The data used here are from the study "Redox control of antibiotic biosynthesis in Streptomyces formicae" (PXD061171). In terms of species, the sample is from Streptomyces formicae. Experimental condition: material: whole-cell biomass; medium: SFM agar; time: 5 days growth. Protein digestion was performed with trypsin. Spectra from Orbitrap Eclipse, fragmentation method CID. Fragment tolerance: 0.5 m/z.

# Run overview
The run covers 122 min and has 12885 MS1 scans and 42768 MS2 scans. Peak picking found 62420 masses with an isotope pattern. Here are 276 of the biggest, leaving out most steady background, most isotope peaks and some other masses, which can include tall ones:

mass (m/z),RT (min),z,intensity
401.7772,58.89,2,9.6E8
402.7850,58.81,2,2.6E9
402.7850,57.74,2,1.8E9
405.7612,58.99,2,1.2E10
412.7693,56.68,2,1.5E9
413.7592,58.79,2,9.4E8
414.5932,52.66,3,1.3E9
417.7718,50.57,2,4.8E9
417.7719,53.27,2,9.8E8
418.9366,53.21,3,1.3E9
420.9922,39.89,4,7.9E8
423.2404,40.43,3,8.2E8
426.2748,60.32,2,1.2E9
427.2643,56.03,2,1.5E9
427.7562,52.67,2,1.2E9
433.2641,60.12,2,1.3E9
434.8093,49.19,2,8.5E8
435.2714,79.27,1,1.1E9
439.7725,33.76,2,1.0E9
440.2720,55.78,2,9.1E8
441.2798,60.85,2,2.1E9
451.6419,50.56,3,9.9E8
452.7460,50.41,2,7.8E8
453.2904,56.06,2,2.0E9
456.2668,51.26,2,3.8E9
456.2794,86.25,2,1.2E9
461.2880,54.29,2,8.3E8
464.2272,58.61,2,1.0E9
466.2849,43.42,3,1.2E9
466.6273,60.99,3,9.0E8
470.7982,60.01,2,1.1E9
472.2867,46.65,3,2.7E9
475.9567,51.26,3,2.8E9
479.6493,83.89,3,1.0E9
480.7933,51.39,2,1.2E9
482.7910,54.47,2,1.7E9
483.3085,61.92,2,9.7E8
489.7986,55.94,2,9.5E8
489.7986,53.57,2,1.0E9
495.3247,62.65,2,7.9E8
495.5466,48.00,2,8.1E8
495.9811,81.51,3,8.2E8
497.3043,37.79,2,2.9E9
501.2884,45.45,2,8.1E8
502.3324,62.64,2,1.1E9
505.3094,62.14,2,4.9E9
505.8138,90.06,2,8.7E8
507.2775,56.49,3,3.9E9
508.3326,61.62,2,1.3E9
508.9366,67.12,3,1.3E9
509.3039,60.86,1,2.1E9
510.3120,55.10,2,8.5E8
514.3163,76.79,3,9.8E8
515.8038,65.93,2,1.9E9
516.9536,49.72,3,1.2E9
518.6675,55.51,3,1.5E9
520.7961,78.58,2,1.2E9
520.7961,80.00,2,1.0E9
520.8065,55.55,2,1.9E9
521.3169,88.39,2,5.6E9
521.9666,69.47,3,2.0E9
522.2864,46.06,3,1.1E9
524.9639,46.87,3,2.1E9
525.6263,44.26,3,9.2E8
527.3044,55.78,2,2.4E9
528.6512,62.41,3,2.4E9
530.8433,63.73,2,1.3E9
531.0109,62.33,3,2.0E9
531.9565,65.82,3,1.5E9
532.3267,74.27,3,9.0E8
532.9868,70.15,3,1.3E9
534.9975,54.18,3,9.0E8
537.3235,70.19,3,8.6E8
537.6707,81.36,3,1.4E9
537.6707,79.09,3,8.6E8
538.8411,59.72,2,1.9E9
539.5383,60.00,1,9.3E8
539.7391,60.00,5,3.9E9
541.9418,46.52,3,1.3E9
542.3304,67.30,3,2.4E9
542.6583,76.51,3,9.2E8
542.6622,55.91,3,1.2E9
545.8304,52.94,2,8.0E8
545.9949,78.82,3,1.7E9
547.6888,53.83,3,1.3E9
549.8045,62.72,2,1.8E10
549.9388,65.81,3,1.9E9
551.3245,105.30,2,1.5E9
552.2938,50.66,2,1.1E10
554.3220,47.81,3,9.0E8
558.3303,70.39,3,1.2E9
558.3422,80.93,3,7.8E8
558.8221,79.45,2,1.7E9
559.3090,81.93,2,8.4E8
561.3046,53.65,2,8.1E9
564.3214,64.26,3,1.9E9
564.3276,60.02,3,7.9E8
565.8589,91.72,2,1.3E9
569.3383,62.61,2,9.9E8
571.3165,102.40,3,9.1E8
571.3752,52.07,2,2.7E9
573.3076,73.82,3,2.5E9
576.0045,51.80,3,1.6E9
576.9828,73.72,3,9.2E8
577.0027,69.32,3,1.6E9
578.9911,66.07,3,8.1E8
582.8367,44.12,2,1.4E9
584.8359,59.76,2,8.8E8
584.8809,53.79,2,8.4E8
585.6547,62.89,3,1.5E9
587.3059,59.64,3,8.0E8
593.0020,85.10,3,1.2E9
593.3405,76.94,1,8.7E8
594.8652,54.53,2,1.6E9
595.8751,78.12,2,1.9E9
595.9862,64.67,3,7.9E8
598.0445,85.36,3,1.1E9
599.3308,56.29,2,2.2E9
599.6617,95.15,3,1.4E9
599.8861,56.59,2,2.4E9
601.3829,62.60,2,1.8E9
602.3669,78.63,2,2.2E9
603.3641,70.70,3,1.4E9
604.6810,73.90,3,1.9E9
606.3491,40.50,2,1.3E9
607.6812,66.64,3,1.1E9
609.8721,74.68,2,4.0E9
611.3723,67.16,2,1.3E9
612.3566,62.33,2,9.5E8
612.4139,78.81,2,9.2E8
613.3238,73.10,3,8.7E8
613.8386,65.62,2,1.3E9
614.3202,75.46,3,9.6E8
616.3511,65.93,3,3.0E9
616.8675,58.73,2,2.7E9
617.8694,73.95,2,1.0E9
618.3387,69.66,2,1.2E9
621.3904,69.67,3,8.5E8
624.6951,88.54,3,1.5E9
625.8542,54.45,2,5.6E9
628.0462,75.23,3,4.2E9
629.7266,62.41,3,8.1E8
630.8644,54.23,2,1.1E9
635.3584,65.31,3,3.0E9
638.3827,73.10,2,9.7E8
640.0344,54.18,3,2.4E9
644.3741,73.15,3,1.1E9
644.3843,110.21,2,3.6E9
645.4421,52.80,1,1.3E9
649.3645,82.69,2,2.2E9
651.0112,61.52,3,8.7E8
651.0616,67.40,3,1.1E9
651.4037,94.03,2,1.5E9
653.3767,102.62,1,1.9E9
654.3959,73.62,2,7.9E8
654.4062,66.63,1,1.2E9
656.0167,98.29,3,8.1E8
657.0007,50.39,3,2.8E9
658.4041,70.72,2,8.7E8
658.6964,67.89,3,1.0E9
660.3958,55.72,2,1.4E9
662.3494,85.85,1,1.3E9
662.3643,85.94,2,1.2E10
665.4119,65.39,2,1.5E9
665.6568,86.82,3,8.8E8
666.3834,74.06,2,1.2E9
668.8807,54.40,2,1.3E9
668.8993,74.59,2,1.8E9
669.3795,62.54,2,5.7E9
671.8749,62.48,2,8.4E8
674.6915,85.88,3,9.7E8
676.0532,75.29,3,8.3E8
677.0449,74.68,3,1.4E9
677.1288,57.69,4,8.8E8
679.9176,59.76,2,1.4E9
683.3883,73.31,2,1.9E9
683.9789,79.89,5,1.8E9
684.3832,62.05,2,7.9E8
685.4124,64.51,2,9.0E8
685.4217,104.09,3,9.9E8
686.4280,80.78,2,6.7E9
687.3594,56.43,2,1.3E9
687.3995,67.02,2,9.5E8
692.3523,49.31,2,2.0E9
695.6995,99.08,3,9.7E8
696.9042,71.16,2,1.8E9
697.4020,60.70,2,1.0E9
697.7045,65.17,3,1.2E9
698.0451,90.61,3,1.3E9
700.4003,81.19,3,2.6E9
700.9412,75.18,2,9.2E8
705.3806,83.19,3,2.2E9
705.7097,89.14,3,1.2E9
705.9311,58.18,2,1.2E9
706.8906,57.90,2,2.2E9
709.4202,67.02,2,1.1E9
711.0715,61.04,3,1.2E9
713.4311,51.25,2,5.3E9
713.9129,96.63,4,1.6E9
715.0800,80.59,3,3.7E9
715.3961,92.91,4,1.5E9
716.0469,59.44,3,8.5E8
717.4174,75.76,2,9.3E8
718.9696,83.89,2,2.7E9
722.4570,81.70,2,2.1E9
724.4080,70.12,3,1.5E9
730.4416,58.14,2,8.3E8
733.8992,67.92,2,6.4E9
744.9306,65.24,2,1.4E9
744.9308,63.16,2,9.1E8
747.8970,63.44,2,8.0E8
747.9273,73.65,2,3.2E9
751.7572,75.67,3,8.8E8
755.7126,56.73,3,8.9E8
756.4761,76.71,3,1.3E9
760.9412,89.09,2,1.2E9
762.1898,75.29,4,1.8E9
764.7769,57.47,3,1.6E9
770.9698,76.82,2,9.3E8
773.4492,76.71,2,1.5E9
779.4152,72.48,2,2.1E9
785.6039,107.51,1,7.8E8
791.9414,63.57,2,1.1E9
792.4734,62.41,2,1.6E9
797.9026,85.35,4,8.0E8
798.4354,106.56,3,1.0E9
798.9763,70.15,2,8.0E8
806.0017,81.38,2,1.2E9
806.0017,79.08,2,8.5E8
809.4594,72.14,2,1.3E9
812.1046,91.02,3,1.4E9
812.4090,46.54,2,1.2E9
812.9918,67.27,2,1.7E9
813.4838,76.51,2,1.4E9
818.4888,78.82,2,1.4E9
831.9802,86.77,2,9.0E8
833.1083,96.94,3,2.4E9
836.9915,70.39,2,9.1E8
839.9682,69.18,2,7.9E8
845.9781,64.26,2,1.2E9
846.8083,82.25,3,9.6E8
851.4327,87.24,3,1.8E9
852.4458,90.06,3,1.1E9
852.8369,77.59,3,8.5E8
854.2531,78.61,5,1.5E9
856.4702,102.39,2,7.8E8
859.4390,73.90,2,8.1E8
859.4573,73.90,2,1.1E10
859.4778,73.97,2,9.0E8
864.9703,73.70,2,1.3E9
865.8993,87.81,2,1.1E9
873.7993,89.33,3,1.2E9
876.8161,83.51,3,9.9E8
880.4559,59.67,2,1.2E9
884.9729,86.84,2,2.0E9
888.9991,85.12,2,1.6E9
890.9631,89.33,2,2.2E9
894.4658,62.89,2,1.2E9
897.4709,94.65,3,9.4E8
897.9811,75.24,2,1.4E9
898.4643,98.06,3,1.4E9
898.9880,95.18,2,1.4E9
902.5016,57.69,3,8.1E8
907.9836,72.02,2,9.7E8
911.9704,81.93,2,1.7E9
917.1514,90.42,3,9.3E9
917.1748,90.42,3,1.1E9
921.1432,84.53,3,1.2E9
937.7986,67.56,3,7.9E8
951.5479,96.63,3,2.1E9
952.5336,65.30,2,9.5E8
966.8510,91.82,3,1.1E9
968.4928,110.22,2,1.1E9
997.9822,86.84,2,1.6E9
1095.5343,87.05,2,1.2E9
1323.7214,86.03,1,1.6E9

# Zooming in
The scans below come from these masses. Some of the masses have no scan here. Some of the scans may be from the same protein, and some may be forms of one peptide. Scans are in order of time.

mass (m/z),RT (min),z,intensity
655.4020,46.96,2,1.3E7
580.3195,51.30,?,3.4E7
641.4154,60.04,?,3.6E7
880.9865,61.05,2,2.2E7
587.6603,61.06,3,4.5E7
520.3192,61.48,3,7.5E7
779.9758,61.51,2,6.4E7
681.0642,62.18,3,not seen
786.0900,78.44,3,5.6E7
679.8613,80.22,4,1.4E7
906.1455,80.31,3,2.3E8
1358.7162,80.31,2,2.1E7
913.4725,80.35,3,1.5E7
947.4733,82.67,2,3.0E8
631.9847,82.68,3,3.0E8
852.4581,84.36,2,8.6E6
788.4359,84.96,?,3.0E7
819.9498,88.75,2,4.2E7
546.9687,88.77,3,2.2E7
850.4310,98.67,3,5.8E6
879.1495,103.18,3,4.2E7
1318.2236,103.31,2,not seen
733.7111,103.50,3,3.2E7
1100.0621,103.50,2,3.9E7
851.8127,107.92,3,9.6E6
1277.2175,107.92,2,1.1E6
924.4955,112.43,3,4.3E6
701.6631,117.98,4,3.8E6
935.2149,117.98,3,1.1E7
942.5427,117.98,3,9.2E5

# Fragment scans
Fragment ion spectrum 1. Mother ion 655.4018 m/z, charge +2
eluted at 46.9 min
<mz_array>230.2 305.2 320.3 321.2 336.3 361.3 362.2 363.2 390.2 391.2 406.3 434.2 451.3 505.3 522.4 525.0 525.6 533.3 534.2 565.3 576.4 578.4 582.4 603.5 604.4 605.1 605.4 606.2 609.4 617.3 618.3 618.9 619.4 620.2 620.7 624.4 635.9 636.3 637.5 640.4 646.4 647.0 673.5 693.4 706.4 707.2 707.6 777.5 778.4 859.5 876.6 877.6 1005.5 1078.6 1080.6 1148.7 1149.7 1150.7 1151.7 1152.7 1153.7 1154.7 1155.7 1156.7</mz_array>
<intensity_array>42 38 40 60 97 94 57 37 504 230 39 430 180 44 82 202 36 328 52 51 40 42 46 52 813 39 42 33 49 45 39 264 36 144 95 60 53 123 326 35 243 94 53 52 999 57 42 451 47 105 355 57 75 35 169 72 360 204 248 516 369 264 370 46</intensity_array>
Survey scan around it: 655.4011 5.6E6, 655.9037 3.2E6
Peak annotations: y4 = 706.4 | b3 = 604.4 | y5 = 777.5 | b1 = 434.2 | y6 = 876.6 | b2 = 533.3 | precursor-H2O++ = 646.4 | y1 = 451.3 | b6 = 859.5 | y2 = 522.4 | y6 M+1 = 877.6 | a4 = 673.5 | b2 M+1 = 534.2 | y3 = 609.4 | y5 M+1 = 778.4 | a3 = 576.4 | a1 = 406.3
Match: (tmtpro)-EVAPSAK(tmtpro), high

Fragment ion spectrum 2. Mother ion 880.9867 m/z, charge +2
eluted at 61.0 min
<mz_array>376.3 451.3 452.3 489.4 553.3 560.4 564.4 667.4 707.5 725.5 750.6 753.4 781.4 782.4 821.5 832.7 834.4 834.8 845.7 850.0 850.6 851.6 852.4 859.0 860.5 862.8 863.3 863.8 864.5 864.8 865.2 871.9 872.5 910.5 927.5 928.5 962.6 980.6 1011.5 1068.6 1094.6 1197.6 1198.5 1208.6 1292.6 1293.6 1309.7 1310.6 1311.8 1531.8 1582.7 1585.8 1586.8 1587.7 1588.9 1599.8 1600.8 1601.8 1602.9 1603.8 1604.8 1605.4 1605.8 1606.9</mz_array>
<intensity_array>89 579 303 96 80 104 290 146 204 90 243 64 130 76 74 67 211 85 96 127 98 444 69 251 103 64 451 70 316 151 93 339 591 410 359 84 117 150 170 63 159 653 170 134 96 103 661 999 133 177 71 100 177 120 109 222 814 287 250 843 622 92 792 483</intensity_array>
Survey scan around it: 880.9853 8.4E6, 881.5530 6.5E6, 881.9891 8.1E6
Peak annotations: b9 = 1310.6 | y9 = 1309.7 | b8 = 1197.6 | y1 = 451.3 | y5 = 851.6 | b5 = 910.5 | precursor-H2O++ = 871.9 | y2 = 564.4 | y4 = 750.6 | y5-NH3 = 834.4 | b6 = 1011.5 | b8 M+1 = 1198.5 | y7 = 1094.6 | y6 = 980.6 | b3 = 667.4 | y8 = 1208.6 | b9 M+1 = 1311.8 | b4 = 781.4 | y6-H2O = 962.6 | b9-NH3 = 1293.6 | b9-H2O or y9-NH3 = 1292.6 | b2 = 553.3 | b4 M+1 = 782.4 | y5 M+1 = 852.4 | a4 = 753.4 | b7 = 1068.6
Match: (tmtpro)-FTNNETGEIK(tmtpro), high

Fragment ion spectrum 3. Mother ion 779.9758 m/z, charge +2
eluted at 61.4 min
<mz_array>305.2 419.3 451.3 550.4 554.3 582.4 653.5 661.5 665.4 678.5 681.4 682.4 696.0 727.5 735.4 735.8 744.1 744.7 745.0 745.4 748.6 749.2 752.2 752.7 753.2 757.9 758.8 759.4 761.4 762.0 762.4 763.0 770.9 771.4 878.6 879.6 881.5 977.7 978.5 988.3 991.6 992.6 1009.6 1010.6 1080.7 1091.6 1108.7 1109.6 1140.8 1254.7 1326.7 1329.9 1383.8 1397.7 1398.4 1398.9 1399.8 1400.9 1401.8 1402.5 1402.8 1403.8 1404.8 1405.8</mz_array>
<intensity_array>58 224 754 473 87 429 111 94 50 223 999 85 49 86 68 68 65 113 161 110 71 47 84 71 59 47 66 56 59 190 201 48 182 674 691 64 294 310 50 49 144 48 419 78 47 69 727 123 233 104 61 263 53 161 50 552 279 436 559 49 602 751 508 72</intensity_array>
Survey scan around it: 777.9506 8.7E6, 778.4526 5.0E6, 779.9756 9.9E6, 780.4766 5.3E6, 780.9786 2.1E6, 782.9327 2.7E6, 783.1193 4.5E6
Peak annotations: b3 = 681.4 | y1 = 451.3 | b7 = 1108.7 | y5 = 878.6 | precursor-H2O++ = 771.4 | y2 = 550.4 | b2 = 582.4 | b6 = 1009.6 | y6 = 977.7 | b5 = 881.5 | y7 = 1140.8 | b1 = 419.3 | y3 = 678.5 | b4-H2O or y4-NH3 = 762.4 | b6-H2O = 991.6 | b7 M+1 = 1109.6 | a3 = 653.5 | y3-NH3 = 661.5 | a2 = 554.3 | b3 M+1 = 682.4 | b6 M+1 = 1010.6 | b7-NH3 = 1091.6 | y5 M+1 = 879.6 | y6 M+1 = 978.5 | a7 = 1080.7
Match: (tmtpro)-NYVVTQVK(tmtpro), high

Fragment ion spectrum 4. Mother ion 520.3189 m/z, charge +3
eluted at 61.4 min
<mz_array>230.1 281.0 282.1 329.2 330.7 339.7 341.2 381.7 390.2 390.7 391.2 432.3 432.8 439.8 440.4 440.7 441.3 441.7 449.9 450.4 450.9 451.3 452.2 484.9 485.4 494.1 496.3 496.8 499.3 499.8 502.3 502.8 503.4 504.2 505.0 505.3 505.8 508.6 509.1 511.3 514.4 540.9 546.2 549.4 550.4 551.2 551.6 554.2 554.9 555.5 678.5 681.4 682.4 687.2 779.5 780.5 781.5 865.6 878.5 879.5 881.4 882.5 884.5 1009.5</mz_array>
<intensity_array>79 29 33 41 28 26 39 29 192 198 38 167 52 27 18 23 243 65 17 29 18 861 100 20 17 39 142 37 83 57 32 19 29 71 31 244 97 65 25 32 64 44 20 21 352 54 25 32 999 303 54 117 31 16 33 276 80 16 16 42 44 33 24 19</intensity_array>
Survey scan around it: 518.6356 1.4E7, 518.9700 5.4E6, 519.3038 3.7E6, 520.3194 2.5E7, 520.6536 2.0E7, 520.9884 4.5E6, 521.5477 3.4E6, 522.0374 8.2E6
Same neutral mass as scan 3, at another charge and at about the same time. Recurring here: scan 3's b3, b5, b6, y1, y2, y3 and y5.
Peak annotations: b7++ = 554.9 | y1 = 451.3 | y2 = 550.4 | b4 = 780.5 | b6++ = 505.3 | b5++ = 441.3 | y4++ = 390.2 | b5-H2O++ = 432.3 | b6-H2O++ = 496.3 | b3 = 681.4 | y1 M+1 = 452.2 | b4 M+1 = 781.5 | y3 = 678.5 | y2 M+1 = 551.2 | b5 = 881.4 | y4 = 779.5 | b3 M+1 = 682.4 | y5++ = 439.8 | b6 = 1009.5 | y5 = 878.5
Match: (tmtpro)-NYVVTQVK(tmtpro), high

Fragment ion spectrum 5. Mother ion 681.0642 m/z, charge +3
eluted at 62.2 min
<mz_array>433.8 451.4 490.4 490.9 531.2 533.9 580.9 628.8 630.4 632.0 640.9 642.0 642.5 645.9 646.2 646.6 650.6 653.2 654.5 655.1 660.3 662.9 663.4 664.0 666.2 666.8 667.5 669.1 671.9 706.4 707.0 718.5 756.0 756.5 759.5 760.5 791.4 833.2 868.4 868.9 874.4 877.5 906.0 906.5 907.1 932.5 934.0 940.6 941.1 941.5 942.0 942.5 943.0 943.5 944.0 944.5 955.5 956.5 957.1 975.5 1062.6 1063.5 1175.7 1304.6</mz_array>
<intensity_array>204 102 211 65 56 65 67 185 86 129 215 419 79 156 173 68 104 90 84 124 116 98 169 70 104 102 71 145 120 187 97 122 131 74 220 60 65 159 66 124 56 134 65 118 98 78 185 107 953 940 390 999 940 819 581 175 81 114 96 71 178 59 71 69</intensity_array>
Peak annotations: b6++ = 642.0 | y7 = 759.5 | b3++ = 490.4 | b2++ = 433.8 | b7++ = 706.4 | b12++ = 934.0 | y10 = 1062.6 | b10-H2O++ = 833.2 | b11++ = 877.5 | b8++ = 756.0 | y12++ = 653.2 | y6 = 630.4 | y9 = 975.5 | y11 = 1175.7 | y12 = 1304.6 | b11-H2O++ = 868.4 | b4++ = 533.9 | b9++ = 791.4 | y7 M+1 = 760.5 | y10 M+1 = 1063.5 | y5 = 531.2 | y8 = 874.4
Match: (tmtpro)-K(tmtpro)EISTDEVATAIR, high

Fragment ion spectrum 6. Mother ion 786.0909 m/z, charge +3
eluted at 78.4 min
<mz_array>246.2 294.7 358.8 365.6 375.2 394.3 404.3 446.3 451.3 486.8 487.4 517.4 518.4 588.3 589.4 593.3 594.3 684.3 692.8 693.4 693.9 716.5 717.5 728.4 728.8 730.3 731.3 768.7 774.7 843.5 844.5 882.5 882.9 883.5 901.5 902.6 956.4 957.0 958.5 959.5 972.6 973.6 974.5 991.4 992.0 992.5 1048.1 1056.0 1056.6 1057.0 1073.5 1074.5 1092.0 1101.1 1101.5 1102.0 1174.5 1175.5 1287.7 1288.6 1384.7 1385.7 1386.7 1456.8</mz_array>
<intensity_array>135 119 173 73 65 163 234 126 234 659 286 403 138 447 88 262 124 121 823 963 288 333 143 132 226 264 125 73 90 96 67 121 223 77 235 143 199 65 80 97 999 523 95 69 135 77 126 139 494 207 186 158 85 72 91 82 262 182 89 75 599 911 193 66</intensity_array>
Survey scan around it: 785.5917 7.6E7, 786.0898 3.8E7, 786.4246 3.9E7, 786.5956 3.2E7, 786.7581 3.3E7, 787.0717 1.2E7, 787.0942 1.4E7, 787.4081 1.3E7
Peak annotations: b7 = 972.6 | y12++ = 692.8 | b7++ = 486.8 | y12 = 1384.7 | b7 M+1 = 973.6 | b17++ = 1056.6 | y10++ or b3 = 588.3 | b2 = 517.4 | b4 = 716.5 | y6 = 730.3 | y10 = 1174.5 | y5 = 593.3 | b6 = 901.5 | b6++ = 451.3 | b1 = 404.3 | y13++ = 728.8 | b14++ = 882.9 | b15++ = 956.4 | y9 = 1073.5 | y10 M+1 = 1175.5 | y9+++ or b4++ = 358.8 | b5++ = 394.3 | y9 M+1 = 1074.5 | b6 M+1 = 902.6 | b4 M+1 = 717.5 | b2 M+1 = 518.4 | y2 = 246.2 | b16++ = 992.0 | y4 = 446.3 | y6 M+1 = 731.3 | y5 M+1 = 594.3 | b3++ = 294.7 | y7 = 843.5 | y11 = 1287.7 | b18++ = 1092.0 | y8 = 958.5 | y11 M+1 = 1288.6 | y6++ = 365.6 | y7 M+1 = 844.5 | y3 = 375.2
Match: (tmtpro)-VIAQANAPLTDDLHFAEAR, high

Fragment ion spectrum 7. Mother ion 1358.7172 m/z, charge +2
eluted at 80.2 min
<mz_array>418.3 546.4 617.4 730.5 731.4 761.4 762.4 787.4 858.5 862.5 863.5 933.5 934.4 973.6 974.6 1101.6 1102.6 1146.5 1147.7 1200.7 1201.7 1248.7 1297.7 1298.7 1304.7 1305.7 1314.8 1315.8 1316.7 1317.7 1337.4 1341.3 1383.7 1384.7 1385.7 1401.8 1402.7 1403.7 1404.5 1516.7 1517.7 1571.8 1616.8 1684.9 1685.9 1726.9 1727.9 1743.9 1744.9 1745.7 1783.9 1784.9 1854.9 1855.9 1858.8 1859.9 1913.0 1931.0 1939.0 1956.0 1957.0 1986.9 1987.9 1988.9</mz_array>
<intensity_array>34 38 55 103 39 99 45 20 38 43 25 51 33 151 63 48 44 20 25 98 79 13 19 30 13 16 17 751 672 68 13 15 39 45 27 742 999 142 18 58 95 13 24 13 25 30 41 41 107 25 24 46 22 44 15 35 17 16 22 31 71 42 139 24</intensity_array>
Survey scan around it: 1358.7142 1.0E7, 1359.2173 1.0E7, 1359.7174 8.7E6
Peak annotations: b10 = 1315.8 | y14 = 1401.8 | b10 M+1 = 1316.7 | b7 = 973.6 | b4 = 730.5 | y7 = 761.4 | b9 = 1200.7 | b9 M+1 = 1201.7 | b7 M+1 = 974.6 | y15 = 1516.7 | b3 = 617.4 | y9 = 933.5 | b8 = 1101.6 | y7 M+1 = 762.4 | y14-NH3 = 1384.7 | y8 = 862.5 | y20 = 1986.9 | y17 = 1743.9 | y14-H2O = 1383.7 | b4 M+1 = 731.4 | b2 = 546.4 | b6 = 858.5 | y9 M+1 = 934.4 | b17 = 1956.0 | y17-NH3 = 1726.9 | b10-NH3 = 1298.7 | y14-NH3 M+1 = 1385.7 | y8 M+1 = 863.5 | b15 = 1783.9 | b16 = 1854.9 | b17-NH3 = 1939.0 | b5 = 787.4 | y11 = 1146.5 | b10-H2O = 1297.7 | y19-NH3 = 1913.0 | y13 = 1304.7 | b14 = 1684.9
Match: (tmtpro)-LQAIGADQVDPGTNVATPVFDGAR, high

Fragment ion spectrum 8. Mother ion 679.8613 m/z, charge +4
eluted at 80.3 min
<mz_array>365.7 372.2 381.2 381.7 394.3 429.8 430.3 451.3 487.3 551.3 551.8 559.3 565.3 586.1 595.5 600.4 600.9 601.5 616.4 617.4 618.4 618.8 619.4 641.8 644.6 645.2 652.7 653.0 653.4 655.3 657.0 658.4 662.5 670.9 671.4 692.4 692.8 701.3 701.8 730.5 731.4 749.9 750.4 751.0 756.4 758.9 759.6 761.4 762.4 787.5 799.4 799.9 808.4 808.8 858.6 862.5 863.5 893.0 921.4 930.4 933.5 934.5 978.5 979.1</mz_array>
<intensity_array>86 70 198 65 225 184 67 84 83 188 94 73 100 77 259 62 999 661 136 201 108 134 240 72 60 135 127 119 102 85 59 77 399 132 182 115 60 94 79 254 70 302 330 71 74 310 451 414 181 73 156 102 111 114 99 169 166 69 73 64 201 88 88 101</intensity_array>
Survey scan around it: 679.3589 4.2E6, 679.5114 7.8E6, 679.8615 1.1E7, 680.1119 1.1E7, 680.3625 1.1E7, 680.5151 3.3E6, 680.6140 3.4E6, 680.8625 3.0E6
The same neutral mass as scan 7, at another charge and at about the same time. Recurring here: that scan's b3, b4, b5, b6, y7, y8 and y9.
Peak annotations: b9++ = 600.9 | y7 = 761.4 | y15++ = 758.9 | y15-H2O++ = 749.9 | b4 = 730.5 | y9 = 933.5 | b3 = 617.4 | y7++ = 381.2 | y7 M+1 = 762.4 | y8 = 862.5 | y13++ = 653.0 | y16++ = 808.4 | b3 M+1 = 618.4 | y5 = 565.3 | b6 = 858.6 | y14++ = 701.3 | b17++ = 978.5 | y9 M+1 = 934.5 | b5 = 787.5 | b4 M+1 = 731.4 | b3-NH3 = 600.4
Match: (tmtpro)-LQAIGADQVDPGTNVATPVFDGAR, high

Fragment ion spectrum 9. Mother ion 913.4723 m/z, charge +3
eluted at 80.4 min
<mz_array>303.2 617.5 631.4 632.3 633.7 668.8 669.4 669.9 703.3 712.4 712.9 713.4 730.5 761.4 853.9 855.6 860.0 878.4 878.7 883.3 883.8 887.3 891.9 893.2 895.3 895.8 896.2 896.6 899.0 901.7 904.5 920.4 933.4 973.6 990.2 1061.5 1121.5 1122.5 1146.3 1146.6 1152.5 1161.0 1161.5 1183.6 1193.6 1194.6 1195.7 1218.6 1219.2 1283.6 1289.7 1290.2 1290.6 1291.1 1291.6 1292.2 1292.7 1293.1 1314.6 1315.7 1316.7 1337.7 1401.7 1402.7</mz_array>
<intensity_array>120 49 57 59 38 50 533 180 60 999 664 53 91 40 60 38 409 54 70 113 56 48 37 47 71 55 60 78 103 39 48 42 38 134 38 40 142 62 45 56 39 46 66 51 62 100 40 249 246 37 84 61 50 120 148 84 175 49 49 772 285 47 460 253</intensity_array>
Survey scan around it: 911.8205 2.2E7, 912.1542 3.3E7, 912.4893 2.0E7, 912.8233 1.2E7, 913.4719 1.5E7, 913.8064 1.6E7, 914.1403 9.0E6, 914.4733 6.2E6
Peak annotations: b4-H2O = 712.4 | b10++ = 669.4 | y14 = 1401.7 | y14 M+1 = 1402.7 | b21++ = 1218.6 | b7 = 973.6 | y3 = 303.2 | y17++ = 883.3 | b4 = 730.5 | b14++ = 853.9 | y11 = 1146.6 | b9-NH3 = 1183.6 | b3 = 617.5 | b10 = 1337.7 | y7 = 761.4 | y21++ = 1061.5 | y9 = 933.4
Match: (tmtpro)-LQAIGADQVDPGTNVATPVFDGAR and a sodium ion in place of a proton (+21.982 Da), position not fixed by the fragments, low

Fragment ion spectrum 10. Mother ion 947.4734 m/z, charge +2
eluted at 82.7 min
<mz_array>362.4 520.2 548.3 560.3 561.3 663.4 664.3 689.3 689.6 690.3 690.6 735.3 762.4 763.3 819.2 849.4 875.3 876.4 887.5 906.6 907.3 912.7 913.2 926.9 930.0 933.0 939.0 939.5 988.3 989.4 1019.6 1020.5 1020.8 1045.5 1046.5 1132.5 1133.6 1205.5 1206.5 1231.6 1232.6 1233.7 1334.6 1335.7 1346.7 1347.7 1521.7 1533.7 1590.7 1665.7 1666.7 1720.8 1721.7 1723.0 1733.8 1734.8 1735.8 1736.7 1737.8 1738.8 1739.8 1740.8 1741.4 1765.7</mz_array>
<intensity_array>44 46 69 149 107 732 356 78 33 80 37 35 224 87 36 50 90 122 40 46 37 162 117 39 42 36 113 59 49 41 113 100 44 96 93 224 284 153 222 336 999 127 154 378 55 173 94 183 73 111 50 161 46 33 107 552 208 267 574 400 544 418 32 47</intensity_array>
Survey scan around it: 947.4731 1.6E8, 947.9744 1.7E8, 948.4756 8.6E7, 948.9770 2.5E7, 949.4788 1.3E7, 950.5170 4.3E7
Peak annotations: b3 = 663.4 | b3 M+1 = 664.3 | y11 = 1231.6 | b4 = 762.4 | y10 = 1132.5 | b10 = 1334.6 | b9 = 1205.5 | y4 = 560.3 | b7 = 1019.6 | y9 = 1045.5 | y7 = 875.3 | b4 M+1 = 763.3 | y5 = 689.3 | b2 = 548.3 | y12 = 1346.7 | b5 = 849.4 | b6 = 906.6 | a2 = 520.2 | b1 = 362.4
Match: (tmtpro)-GWDVSGLGEEWAQR, high

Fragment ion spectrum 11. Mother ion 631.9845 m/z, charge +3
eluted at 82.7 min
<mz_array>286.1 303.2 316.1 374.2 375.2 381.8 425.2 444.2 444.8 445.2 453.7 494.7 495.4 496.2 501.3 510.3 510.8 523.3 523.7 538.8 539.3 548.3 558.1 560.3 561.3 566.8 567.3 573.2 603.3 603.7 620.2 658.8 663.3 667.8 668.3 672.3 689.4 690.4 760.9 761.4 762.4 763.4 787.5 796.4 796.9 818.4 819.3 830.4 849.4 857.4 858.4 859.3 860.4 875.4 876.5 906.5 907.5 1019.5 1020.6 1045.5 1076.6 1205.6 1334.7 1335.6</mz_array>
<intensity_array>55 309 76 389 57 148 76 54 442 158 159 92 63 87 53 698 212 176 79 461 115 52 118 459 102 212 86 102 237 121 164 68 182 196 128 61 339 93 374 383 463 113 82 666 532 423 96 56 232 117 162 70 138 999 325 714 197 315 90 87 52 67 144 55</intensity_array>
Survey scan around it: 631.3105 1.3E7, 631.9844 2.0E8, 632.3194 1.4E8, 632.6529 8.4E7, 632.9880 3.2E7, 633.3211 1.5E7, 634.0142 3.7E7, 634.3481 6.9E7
Same neutral mass as scan 10, at another charge and at about the same time. Recurring here: that scan's b6, b7, b9, b10, y4, y5, y7 and y9.
Peak annotations: y7 = 875.4 | b6 = 906.5 | b7++ = 510.3 | b12++ = 796.4 | b4 = 762.4 | b8++ = 538.8 | y4 = 560.3 | y6 = 818.4 | y3 = 374.2 | b11++ = 760.9 | y5 = 689.4 | y7 M+1 = 876.5 | b7 = 1019.5 | y2 = 303.2 | b9++ = 603.3 | b5 = 849.4 | y10++ = 566.8 | b6 M+1 = 907.5 | b10++ = 667.8 | b3 = 663.3 | y9++ = 523.3 | y7-NH3 = 858.4 | b6++ = 453.7 | b4++ = 381.8 | b10 = 1334.7 | b13++ = 860.4 | y7-H2O = 857.4 | b4 M+1 = 763.4 | y4 M+1 = 561.3 | y6 M+1 = 819.3 | y5 M+1 = 690.4 | y8++ = 494.7 | b7 M+1 = 1020.6 | y9 = 1045.5 | b12-H2O++ = 787.5 | b5++ = 425.2 | y7-NH3 M+1 = 859.3 | b10-H2O++ = 658.8 | b9 = 1205.6 | y5-NH3 = 672.3 | y3 M+1 = 375.2 | y2-NH3 = 286.1 | b10 M+1 = 1335.6 | b7-H2O++ = 501.3 | b8 = 1076.6 | b2 = 548.3
Match: (tmtpro)-GWDVSGLGEEWAQR, high

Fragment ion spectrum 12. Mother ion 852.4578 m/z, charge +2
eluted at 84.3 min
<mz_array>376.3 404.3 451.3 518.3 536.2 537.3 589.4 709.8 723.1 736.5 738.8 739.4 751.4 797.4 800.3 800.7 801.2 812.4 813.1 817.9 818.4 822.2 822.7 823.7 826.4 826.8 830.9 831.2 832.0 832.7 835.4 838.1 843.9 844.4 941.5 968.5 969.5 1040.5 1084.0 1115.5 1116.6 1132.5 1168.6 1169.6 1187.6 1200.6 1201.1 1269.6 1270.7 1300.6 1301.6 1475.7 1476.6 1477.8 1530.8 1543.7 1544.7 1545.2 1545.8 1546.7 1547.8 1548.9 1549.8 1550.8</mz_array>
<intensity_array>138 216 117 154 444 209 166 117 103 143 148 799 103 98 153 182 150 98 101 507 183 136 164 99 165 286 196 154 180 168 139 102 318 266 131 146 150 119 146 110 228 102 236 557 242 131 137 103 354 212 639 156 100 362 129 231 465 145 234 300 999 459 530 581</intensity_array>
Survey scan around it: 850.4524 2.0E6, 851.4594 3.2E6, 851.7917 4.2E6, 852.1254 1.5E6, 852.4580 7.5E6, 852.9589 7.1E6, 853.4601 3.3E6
Peak annotations: y4 = 536.2 | b8 = 1168.6 | b1 = 404.3 | y11 = 1300.6 | y4 M+1 = 537.3 | b3 = 589.4 | b2 = 518.3 | y8 = 968.5 | b4 = 736.5 | a1 = 376.3 | y9 = 1115.5 | b9 = 1269.6
Match: (tmtpro)-VNAFGFVETPYR, fairly high

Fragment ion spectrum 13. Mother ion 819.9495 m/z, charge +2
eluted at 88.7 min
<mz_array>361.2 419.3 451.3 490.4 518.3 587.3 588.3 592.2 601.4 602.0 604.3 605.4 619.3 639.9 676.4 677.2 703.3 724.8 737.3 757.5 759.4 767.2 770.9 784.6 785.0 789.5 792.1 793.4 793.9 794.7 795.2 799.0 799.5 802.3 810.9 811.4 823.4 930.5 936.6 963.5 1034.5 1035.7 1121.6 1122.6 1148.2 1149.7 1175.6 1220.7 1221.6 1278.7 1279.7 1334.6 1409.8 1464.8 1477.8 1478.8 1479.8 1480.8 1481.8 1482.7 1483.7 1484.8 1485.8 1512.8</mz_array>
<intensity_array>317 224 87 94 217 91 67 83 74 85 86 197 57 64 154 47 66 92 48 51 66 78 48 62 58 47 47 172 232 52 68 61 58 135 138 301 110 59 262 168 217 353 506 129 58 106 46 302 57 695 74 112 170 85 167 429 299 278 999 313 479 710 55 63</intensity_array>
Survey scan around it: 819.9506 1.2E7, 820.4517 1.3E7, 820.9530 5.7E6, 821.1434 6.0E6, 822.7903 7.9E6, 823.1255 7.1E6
Peak annotations: b9 = 1278.7 | y9 = 1121.6 | b7 = 1035.7 | y2 = 361.2 | y10 = 1220.7 | precursor-H2O++ = 811.4 | b6 = 936.6 | b1 = 419.3 | y8 = 1034.5 | b2 = 518.3 | b3 = 605.4 | y7 = 963.5 | b4 = 676.4 | y9 M+1 = 1122.6 | b5 = 823.4 | b8 = 1149.7 | a2 or y3 = 490.4 | y4-NH3 or b3-H2O = 587.3 | y4 = 604.3 | y10-H2O++ = 602.0 | b10 = 1464.8 | b9 M+1 = 1279.7 | y5 = 703.3 | y6-NH3 = 799.5 | y10 M+1 = 1221.6 | b4 M+1 = 677.2
Match: (tmtpro)-NVSAFLVNEWR, high

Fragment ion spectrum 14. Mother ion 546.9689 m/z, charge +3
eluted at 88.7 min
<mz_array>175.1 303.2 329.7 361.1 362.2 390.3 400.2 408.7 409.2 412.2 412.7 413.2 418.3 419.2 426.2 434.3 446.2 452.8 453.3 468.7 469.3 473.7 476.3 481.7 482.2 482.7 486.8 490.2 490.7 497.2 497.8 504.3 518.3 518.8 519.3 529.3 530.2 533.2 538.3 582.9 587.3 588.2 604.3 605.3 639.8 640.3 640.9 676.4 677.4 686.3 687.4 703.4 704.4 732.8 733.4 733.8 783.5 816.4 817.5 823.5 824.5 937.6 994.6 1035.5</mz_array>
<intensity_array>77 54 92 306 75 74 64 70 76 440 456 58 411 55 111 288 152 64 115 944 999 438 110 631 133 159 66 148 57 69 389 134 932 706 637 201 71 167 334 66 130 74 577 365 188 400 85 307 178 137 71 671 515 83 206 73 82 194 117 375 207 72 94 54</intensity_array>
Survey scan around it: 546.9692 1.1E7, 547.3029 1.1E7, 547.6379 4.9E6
Same neutral mass as scan 13, at another charge and at about the same time. Shared peaks include scan 13's b4, b5, b7, y2, y4 and y5.
Peak annotations: b6++ = 468.7 | b2 or b7++ = 518.3 | y5 = 703.4 | y4 = 604.3 | b5++ = 412.7 | b9++ = 640.3 | b5 = 823.5 | b4 = 676.4 | y2 = 361.1 | b5 M+1 = 824.5 | b10++ = 733.4 | y6 = 816.4 | b4 M+1 = 677.4 | y3 = 490.2 | y5-NH3 = 686.3 | y7++ = 482.2 | b3-H2O or y4-NH3 = 587.3 | y6 M+1 = 817.5 | y1 = 175.1 | y6++ = 409.2 | y2 M+1 = 362.2 | y5-NH3 M+1 = 687.4 | b7 = 1035.5
Match: (tmtpro)-NVSAFLVNEWR, high

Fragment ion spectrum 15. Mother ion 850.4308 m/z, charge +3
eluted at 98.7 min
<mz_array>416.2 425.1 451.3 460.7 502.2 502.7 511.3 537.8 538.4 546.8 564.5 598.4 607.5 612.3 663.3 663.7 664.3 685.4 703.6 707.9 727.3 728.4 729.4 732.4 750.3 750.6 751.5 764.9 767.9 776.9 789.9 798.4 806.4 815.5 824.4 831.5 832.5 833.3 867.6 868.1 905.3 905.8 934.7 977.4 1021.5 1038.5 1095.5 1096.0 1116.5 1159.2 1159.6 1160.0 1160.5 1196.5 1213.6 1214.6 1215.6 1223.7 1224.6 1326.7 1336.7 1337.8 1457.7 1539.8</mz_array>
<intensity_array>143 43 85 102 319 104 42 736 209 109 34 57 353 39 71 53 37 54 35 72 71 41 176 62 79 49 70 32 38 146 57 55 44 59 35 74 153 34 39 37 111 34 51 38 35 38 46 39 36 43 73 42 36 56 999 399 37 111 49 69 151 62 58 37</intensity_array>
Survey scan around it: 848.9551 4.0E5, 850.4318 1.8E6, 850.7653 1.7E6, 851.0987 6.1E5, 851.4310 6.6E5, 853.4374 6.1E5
Peak annotations: y10 = 1213.6 | y10 M+1 = 1214.6 | y10++ = 607.5 | y12++ = 729.4 | b5-NH3 = 832.5 | b10 = 1336.7 | b9 = 1223.7 | b8++ = 546.8 | b6++ = 460.7 | b5-H2O = 831.5 | y6 = 727.3 | b3 = 663.3 | y11 = 1326.7 | b4-H2O = 732.4 | b10 M+1 = 1337.8 | y14++ = 815.5 | y12 = 1457.7 | y10-NH3 = 1196.5 | b9 M+1 = 1224.6 | b17++ = 1095.5 | y6 M+1 = 728.4 | y9 = 1116.5 | b7 = 1021.5 | b5-NH3 M+1 = 833.3 | b2 = 564.5 | y13++ = 764.9
Match: (tmtpro)-QMVSVATAMIPFLEHDDANR, high

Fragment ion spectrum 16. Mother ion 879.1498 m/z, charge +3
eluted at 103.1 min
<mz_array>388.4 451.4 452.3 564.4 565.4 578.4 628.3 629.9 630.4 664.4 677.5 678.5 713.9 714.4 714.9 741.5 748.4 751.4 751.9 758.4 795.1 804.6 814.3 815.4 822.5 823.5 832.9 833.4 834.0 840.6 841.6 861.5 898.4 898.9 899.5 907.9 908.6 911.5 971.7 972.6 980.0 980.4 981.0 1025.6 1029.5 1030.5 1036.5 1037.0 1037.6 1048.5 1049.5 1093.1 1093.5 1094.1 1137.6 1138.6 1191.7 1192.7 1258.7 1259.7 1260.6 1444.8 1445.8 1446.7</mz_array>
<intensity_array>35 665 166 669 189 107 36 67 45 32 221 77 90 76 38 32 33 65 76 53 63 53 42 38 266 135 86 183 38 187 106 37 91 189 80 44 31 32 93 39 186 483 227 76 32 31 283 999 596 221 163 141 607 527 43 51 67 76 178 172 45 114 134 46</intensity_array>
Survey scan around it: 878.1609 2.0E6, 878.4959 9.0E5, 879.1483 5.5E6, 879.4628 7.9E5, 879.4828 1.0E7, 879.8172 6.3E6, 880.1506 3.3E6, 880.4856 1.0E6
Peak annotations: b16++ = 1037.0 | y2 = 564.4 | y1 = 451.4 | b17++ = 1093.5 | y16++ = 1094.1 | b15++ = 980.4 | b5 = 822.5 | y14++ = 981.0 | y3 = 677.5 | b7 = 1048.5 | y2 M+1 = 565.4 | y4 = 840.6 | b9 = 1258.7 | b9 M+1 = 1259.7 | y1 M+1 = 452.3 | b7 M+1 = 1049.5 | b5 M+1 = 823.5 | b11 = 1444.8 | b3 = 578.4 | y4 M+1 = 841.6 | y5 = 971.7 | b14++ = 898.4 | b11-H2O++ = 713.9 | b13++ = 832.9 | y3 M+1 = 678.5 | b9++ = 629.9 | y7 = 1191.7 | b12++ = 751.4 | b5-H2O = 804.6 | y5 M+1 = 972.6 | b10-H2O++ = 664.4 | y15++ = 1029.5
Match: (tmtpro)-SGEPFPEPISVGYMYILK(tmtpro), high

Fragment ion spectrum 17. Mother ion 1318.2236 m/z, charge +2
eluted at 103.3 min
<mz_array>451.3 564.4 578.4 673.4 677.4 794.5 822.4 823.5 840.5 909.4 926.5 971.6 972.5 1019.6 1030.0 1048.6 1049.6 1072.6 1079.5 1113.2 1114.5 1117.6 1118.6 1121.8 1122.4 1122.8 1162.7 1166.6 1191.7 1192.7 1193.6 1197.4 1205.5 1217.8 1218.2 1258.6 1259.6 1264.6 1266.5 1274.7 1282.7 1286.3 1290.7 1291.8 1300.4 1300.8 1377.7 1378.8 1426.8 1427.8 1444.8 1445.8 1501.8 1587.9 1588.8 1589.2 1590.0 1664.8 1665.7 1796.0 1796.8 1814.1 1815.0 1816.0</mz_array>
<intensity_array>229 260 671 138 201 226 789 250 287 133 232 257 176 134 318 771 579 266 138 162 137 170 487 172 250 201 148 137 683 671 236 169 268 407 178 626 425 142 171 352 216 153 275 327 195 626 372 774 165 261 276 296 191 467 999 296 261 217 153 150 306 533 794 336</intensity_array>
Same neutral mass as scan 16, at another charge and at about the same time. Shared peaks include that scan's b11, y1, y2, y3, y4, y5, y7 and y15++.
Peak annotations: b5 = 822.4 | b7 = 1048.6 | y7 = 1191.7 | b3 = 578.4 | b9 = 1258.6 | b7 M+1 = 1049.6 | y13 = 1814.1 | y11 = 1587.9 | b9 M+1 = 1259.6 | y9 = 1377.7 | y15++ = 1030.0 | b11 M+1 = 1445.8 | y4 = 840.5 | b11 = 1444.8 | y8 = 1290.7 | y2 = 564.4 | y5 = 971.6 | b5 M+1 = 823.5 | y1 = 451.3 | a5 or y11++ = 794.5 | b13 = 1664.8 | y3 = 677.4 | y17++ = 1122.8 | b12 = 1501.8 | y5 M+1 = 972.5 | a8 or y6-NH3 = 1117.6 | b11-H2O = 1426.8 | b13 M+1 = 1665.7 | b14 or y13-H2O = 1796.0
Match: (tmtpro)-SGEPFPEPISVGYMYILK(tmtpro), high

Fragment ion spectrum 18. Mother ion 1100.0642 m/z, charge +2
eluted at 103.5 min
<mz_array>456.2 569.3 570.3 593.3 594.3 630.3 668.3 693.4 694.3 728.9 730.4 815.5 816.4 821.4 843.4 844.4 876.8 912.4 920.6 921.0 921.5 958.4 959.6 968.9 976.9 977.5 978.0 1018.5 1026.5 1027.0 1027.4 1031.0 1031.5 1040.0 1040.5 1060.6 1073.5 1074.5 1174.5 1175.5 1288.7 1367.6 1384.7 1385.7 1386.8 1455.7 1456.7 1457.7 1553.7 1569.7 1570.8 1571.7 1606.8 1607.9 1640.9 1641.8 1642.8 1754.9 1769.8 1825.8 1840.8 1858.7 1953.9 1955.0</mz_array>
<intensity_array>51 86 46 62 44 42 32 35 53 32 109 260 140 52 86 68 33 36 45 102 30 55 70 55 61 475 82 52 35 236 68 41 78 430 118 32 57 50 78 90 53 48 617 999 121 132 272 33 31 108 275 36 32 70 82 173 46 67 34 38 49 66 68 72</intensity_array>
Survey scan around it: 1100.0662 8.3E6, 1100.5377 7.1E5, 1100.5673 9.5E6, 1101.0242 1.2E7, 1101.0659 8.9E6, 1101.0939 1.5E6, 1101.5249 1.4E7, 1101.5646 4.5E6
Against scan 6, the neutral mass is about 157.14 Da lighter. Shared peaks include scan 6's y5, y6, y7, y8, y9, y10 and y12. Shifted by that mass, divided by the ion's charge: that scan's b7 to 815.5 (b8 here), b17++ to 978.0 (b18++ here).
Peak annotations: y12 = 1384.7 | b8 = 815.5 | y19++ = 1027.0 | b8 M+1 = 816.4 | y13 = 1455.7 | y6 = 730.4 | y14 = 1569.7 | y7 = 843.4 | y15 = 1640.9 | b18++ = 978.0 | y10 = 1174.5 | b18 M+1 = 1955.0 | b18 = 1953.9 | y5 = 593.3 | y18++ = 976.9 | y9 = 1073.5 | y8 = 958.4 | y9 M+1 = 1074.5 | y12-NH3 = 1367.6 | y17++ = 920.6 | b6 = 630.3 | b9 = 912.4 | b15 = 1606.8
Match: FVIAQANAPLTDDLHFAEAR, high

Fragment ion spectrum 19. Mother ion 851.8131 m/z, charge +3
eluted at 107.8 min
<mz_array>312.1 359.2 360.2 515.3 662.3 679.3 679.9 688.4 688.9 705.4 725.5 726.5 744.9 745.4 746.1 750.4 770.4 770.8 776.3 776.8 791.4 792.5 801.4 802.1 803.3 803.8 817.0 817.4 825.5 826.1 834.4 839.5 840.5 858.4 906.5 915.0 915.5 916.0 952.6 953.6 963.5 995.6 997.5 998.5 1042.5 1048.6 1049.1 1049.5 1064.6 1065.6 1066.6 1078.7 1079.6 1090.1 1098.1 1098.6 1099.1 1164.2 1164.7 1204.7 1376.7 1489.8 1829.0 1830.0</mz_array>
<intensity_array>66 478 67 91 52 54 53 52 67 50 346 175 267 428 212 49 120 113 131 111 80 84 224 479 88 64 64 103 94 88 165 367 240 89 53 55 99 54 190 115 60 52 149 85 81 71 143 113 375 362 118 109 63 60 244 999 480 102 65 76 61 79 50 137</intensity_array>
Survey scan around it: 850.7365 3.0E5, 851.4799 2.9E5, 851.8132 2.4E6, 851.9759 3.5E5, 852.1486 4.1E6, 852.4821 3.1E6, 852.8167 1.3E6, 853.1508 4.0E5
Peak annotations: b18++ = 1098.6 | y3 = 359.2 | b7 = 1064.6 | y8 = 839.5 | y7 = 725.5 | b11++ = 744.9 | y8 M+1 = 840.5 | b12++ = 801.4 | y9 = 952.6 | y7 M+1 = 726.5 | b17++ = 1049.1 | y9 M+1 = 953.6 | b14++ = 915.5 | y5 = 515.3 | b13++ = 858.4 | b12-H2O++ = 792.5 | b4 = 791.4 | y14 = 1489.8 | y3 M+1 = 360.2 | b6 = 963.5 | b10-H2O++ = 679.3 | b5 = 906.5 | b3 = 662.3 | b14 = 1829.0
Match: (tmtpro)-PFLEDGTPVDIILNPLGVPSR, high

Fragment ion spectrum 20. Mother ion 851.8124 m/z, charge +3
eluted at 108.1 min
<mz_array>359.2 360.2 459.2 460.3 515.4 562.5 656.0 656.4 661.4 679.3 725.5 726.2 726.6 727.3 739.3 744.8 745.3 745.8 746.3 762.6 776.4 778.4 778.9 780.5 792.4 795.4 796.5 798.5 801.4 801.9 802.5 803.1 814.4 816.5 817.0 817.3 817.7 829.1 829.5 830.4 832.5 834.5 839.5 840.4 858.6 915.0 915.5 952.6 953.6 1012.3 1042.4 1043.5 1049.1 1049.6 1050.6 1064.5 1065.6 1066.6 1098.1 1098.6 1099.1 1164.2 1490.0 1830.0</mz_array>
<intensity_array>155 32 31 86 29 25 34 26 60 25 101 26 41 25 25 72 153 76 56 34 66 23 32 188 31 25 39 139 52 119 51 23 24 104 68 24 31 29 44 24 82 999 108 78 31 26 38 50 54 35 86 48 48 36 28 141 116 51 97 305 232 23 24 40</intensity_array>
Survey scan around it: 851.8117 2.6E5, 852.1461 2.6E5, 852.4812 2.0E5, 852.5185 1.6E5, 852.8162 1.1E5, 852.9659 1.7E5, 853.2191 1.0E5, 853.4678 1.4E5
Same precursor as scan 19 and at about the same time. The peaks in common include scan 19's b14++, b18++, y3, y5, y7, y8, y9 and y14.
Peak annotations: b18++ = 1098.6 | y3 = 359.2 | y14++ or b11++ = 745.3 | b7 = 1064.5 | b12++ = 801.9 | y8 = 839.5 | y16-NH3++ = 816.5 | y7 = 725.5 | y9 = 952.6 | y3 M+1 = 360.2 | b12-H2O++ = 792.4 | y5 = 515.4 | b14++ = 915.0 | b10-H2O++ = 679.3 | y14 = 1490.0
Match: (tmtpro)-PFLEDGTPVDIILNPLGVPSR, fairly high

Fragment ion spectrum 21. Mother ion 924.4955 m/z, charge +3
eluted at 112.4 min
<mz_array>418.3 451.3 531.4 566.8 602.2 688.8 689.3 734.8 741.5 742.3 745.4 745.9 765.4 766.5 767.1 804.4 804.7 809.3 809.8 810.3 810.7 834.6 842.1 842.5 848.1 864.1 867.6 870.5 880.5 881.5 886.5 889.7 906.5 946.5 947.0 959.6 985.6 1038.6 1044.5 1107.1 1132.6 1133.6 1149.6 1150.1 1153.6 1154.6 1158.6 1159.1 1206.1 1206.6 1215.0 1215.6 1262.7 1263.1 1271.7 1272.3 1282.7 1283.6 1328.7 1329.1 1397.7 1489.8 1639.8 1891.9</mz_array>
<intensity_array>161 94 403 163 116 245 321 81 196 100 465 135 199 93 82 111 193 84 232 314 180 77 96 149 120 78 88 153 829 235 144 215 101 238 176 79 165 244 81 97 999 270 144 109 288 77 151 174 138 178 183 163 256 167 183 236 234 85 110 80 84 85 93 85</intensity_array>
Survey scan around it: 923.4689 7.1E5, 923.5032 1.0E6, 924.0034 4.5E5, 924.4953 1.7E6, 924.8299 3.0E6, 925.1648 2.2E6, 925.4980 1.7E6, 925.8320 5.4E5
Peak annotations: b7 = 1132.6 | y8 = 880.5 | b10++ = 745.4 | b2 = 531.4 | y13-H2O++ or b9++ = 689.3 | b11++ = 810.3 | y11 = 1153.6 | b7 M+1 = 1133.6 | b20-H2O++ = 1262.7 | y10 = 1038.6 | b14++ = 946.5 | y8 M+1 = 881.5 | y12 = 1282.7 | y7-H2O = 765.4 | b4 = 741.5 | b20++ = 1271.7 | b19++ = 1215.0 | b6 = 985.6 | b7++ = 566.8 | b1 = 418.3 | b5 = 870.5 | b18++ = 1158.6 | b18-H2O++ = 1149.6 | b19-H2O++ = 1206.1 | b21++ = 1328.7 | b4 M+1 = 742.3 | y7-H2O M+1 = 766.5 | y15 = 1639.8 | b12++ = 867.6 | b14 = 1891.9 | b10 = 1489.8 | y12 M+1 = 1283.6 | b16++ = 1044.5 | y11 M+1 = 1154.6
Match: (tmtpro)-ILPIEDM(ox)PFLEDGTPVDIILNP, fairly high

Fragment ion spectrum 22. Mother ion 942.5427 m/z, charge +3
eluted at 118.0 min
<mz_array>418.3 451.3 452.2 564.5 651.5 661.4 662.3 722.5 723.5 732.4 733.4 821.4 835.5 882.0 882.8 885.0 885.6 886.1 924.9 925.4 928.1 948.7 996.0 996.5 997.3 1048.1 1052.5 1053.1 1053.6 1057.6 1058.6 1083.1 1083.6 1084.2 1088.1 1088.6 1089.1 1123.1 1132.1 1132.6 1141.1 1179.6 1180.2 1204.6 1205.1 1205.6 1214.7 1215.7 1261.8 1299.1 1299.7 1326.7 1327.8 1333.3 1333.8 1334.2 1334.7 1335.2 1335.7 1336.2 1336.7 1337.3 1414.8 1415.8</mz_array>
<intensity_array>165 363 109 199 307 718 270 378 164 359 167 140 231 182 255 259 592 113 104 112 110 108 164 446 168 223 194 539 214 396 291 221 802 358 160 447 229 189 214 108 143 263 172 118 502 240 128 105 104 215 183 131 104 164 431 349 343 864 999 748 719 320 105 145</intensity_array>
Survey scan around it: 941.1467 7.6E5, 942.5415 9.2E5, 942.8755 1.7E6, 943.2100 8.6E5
Peak annotations: b4 = 661.4 | b18++ = 1053.1 | y21++ = 1205.1 | b17++ = 996.5 | b8 = 1057.6 | y4 = 722.5 | y1 = 451.3 | b5 = 732.4 | y3 = 651.5 | b8 M+1 = 1058.6 | b4 M+1 = 662.3 | y14++ = 885.0 | y5 = 835.5 | y18++ = 1083.1 | y2 = 564.5 | b15++ = 882.0 | b5 M+1 = 733.4 | b1 = 418.3 | y4 M+1 = 723.5 | b19++ = 1088.1 | y19++ = 1141.1 | y12++ = 821.4 | y8 = 1214.7 | y1 M+1 = 452.2 | y6 = 948.7 | y10 = 1414.8 | y8 M+1 = 1215.7
Match: (tmtpro)-LGADAPLDAGILTVEDIIASIK(tmtpro) and a sodium ion in place of a proton (+21.982 Da), position not fixed by the fragments, fairly high

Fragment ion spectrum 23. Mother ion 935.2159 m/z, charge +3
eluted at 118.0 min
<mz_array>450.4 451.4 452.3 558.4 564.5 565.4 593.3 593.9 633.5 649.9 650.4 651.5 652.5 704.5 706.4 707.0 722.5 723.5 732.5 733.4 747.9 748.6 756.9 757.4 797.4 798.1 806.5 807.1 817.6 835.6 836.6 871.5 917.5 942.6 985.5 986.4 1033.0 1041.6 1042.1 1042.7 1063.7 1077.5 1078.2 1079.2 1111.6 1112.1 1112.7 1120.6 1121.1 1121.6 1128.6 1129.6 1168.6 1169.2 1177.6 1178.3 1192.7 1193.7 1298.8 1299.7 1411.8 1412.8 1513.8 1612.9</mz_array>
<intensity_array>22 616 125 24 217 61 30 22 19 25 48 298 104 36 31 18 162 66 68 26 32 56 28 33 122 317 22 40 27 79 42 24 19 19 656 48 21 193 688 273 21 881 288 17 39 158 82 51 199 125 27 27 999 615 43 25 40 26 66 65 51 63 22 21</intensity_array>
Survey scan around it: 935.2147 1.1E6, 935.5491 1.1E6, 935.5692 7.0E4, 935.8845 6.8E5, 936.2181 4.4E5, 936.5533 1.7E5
Against scan 22, the neutral mass is about 21.98 Da lighter. Shared peaks include that scan's b5, y1, y2, y3, y4 and y5. Moved by the same mass, divided by the ion's charge: scan 22's b17++ to 985.5, b18++ to 1041.6, b19++ to 1077.5, y8 to 1192.7.
Peak annotations: b19++ = 1077.5 | b17++ = 985.5 | y1 = 451.4 | y3 = 651.5 | y2 = 564.5 | b18++ = 1041.6 | y4 = 722.5 | b20-H2O++ or b20-NH3++ = 1112.1 | y1 M+1 = 452.3 | b14-H2O++ = 797.4 | y3 M+1 = 652.5 | y5 = 835.6 | b5 = 732.5 | b11 = 1298.8 | y4 M+1 = 723.5 | b11 M+1 = 1299.7 | y2 M+1 = 565.4 | b12 = 1411.8 | y5 M+1 = 836.6 | y8 = 1192.7 | b13-H2O++ = 747.9 | b12++ = 706.4 | b13++ = 756.9 | y5-H2O = 817.6 | b9 = 1128.6 | b5 M+1 = 733.4 | b11++ = 649.9 | b14++ = 806.5 | y7 = 1063.7 | b7 = 942.6
Match: (tmtpro)-LGADAPLDAGILTVEDIIASIK(tmtpro), high

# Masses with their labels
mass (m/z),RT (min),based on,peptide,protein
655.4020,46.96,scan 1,(tmtpro)-EVAPSAK(tmtpro),Nitrate/nitrite response regulator protein (A0A291Q8R5)
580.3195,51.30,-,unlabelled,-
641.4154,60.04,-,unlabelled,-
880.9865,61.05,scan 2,(tmtpro)-FTNNETGEIK(tmtpro),rpoB
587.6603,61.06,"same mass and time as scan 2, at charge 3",(tmtpro)-FTNNETGEIK(tmtpro),rpoB
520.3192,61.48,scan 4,(tmtpro)-NYVVTQVK(tmtpro),Phage tail sheath protein FI (A0A291QFI6)
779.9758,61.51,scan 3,(tmtpro)-NYVVTQVK(tmtpro),Phage tail sheath protein FI (A0A291QFI6)
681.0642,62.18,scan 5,(tmtpro)-K(tmtpro)EISTDEVATAIR,Nitrate/nitrite response regulator protein (A0A291Q8R5)
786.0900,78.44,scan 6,(tmtpro)-VIAQANAPLTDDLHFAEAR,rpoB
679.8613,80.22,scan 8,(tmtpro)-LQAIGADQVDPGTNVATPVFDGAR,rpoB
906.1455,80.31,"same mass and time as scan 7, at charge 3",(tmtpro)-LQAIGADQVDPGTNVATPVFDGAR,rpoB
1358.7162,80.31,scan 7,(tmtpro)-LQAIGADQVDPGTNVATPVFDGAR,rpoB
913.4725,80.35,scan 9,(tmtpro)-LQAIGADQVDPGTNVATPVFDGAR with a sodium ion in place of a proton (+21.982 Da) (unlocalised) (only a guess),"rpoB, if the peptide is right"
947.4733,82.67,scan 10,(tmtpro)-GWDVSGLGEEWAQR,rpoB
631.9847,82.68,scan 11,(tmtpro)-GWDVSGLGEEWAQR,rpoB
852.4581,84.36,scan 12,(tmtpro)-VNAFGFVETPYR,rpoB
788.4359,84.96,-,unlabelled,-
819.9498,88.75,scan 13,(tmtpro)-NVSAFLVNEWR,Phage tail sheath protein FI (A0A291QFI6)
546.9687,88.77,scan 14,(tmtpro)-NVSAFLVNEWR,Phage tail sheath protein FI (A0A291QFI6)
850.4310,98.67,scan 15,(tmtpro)-QMVSVATAMIPFLEHDDANR,rpoB
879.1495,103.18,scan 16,(tmtpro)-SGEPFPEPISVGYMYILK(tmtpro),rpoB
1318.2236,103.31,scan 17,(tmtpro)-SGEPFPEPISVGYMYILK(tmtpro),rpoB
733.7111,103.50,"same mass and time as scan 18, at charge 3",FVIAQANAPLTDDLHFAEAR,rpoB
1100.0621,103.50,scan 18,FVIAQANAPLTDDLHFAEAR,rpoB
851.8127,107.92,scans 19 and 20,(tmtpro)-PFLEDGTPVDIILNPLGVPSR,rpoB
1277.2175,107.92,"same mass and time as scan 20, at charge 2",(tmtpro)-PFLEDGTPVDIILNPLGVPSR,rpoB
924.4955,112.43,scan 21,(tmtpro)-ILPIEDM(ox)PFLEDGTPVDIILNP,rpoB
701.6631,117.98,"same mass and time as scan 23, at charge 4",(tmtpro)-LGADAPLDAGILTVEDIIASIK(tmtpro),rpoB
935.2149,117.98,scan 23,(tmtpro)-LGADAPLDAGILTVEDIIASIK(tmtpro),rpoB
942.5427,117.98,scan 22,"(tmtpro)-LGADAPLDAGILTVEDIIASIK(tmtpro), carrying a sodium ion in place of a proton (+21.982 Da) at an undetermined site",rpoB

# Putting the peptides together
- Scans 1 and 5: 2 peptides of Nitrate/nitrite response regulator protein (KY5_3172c, A0A291Q8R5). These scans cover residues 100-106 and 133-145 of its 247 residues.
- Scans 2, 6, 7, 8, 10, 11, 12, 15, 16, 17, 18, 19, 20, 21, 22 and 23: 11 peptides of DNA-directed RNA polymerase subunit beta (rpoB, A0A291QE99). These scans cover residues 127-136, 308-329, 492-503, 525-544, 571-590, 884-911, 929-966 and 1000-1017 of its 1161 residues. Scan 9 may belong here too.
- Scans 3, 4, 13 and 14: 2 peptides of Phage tail sheath protein FI (KY5_5461c, A0A291QFI6). These scans cover residues 173-180 and 456-466 of its 529 residues.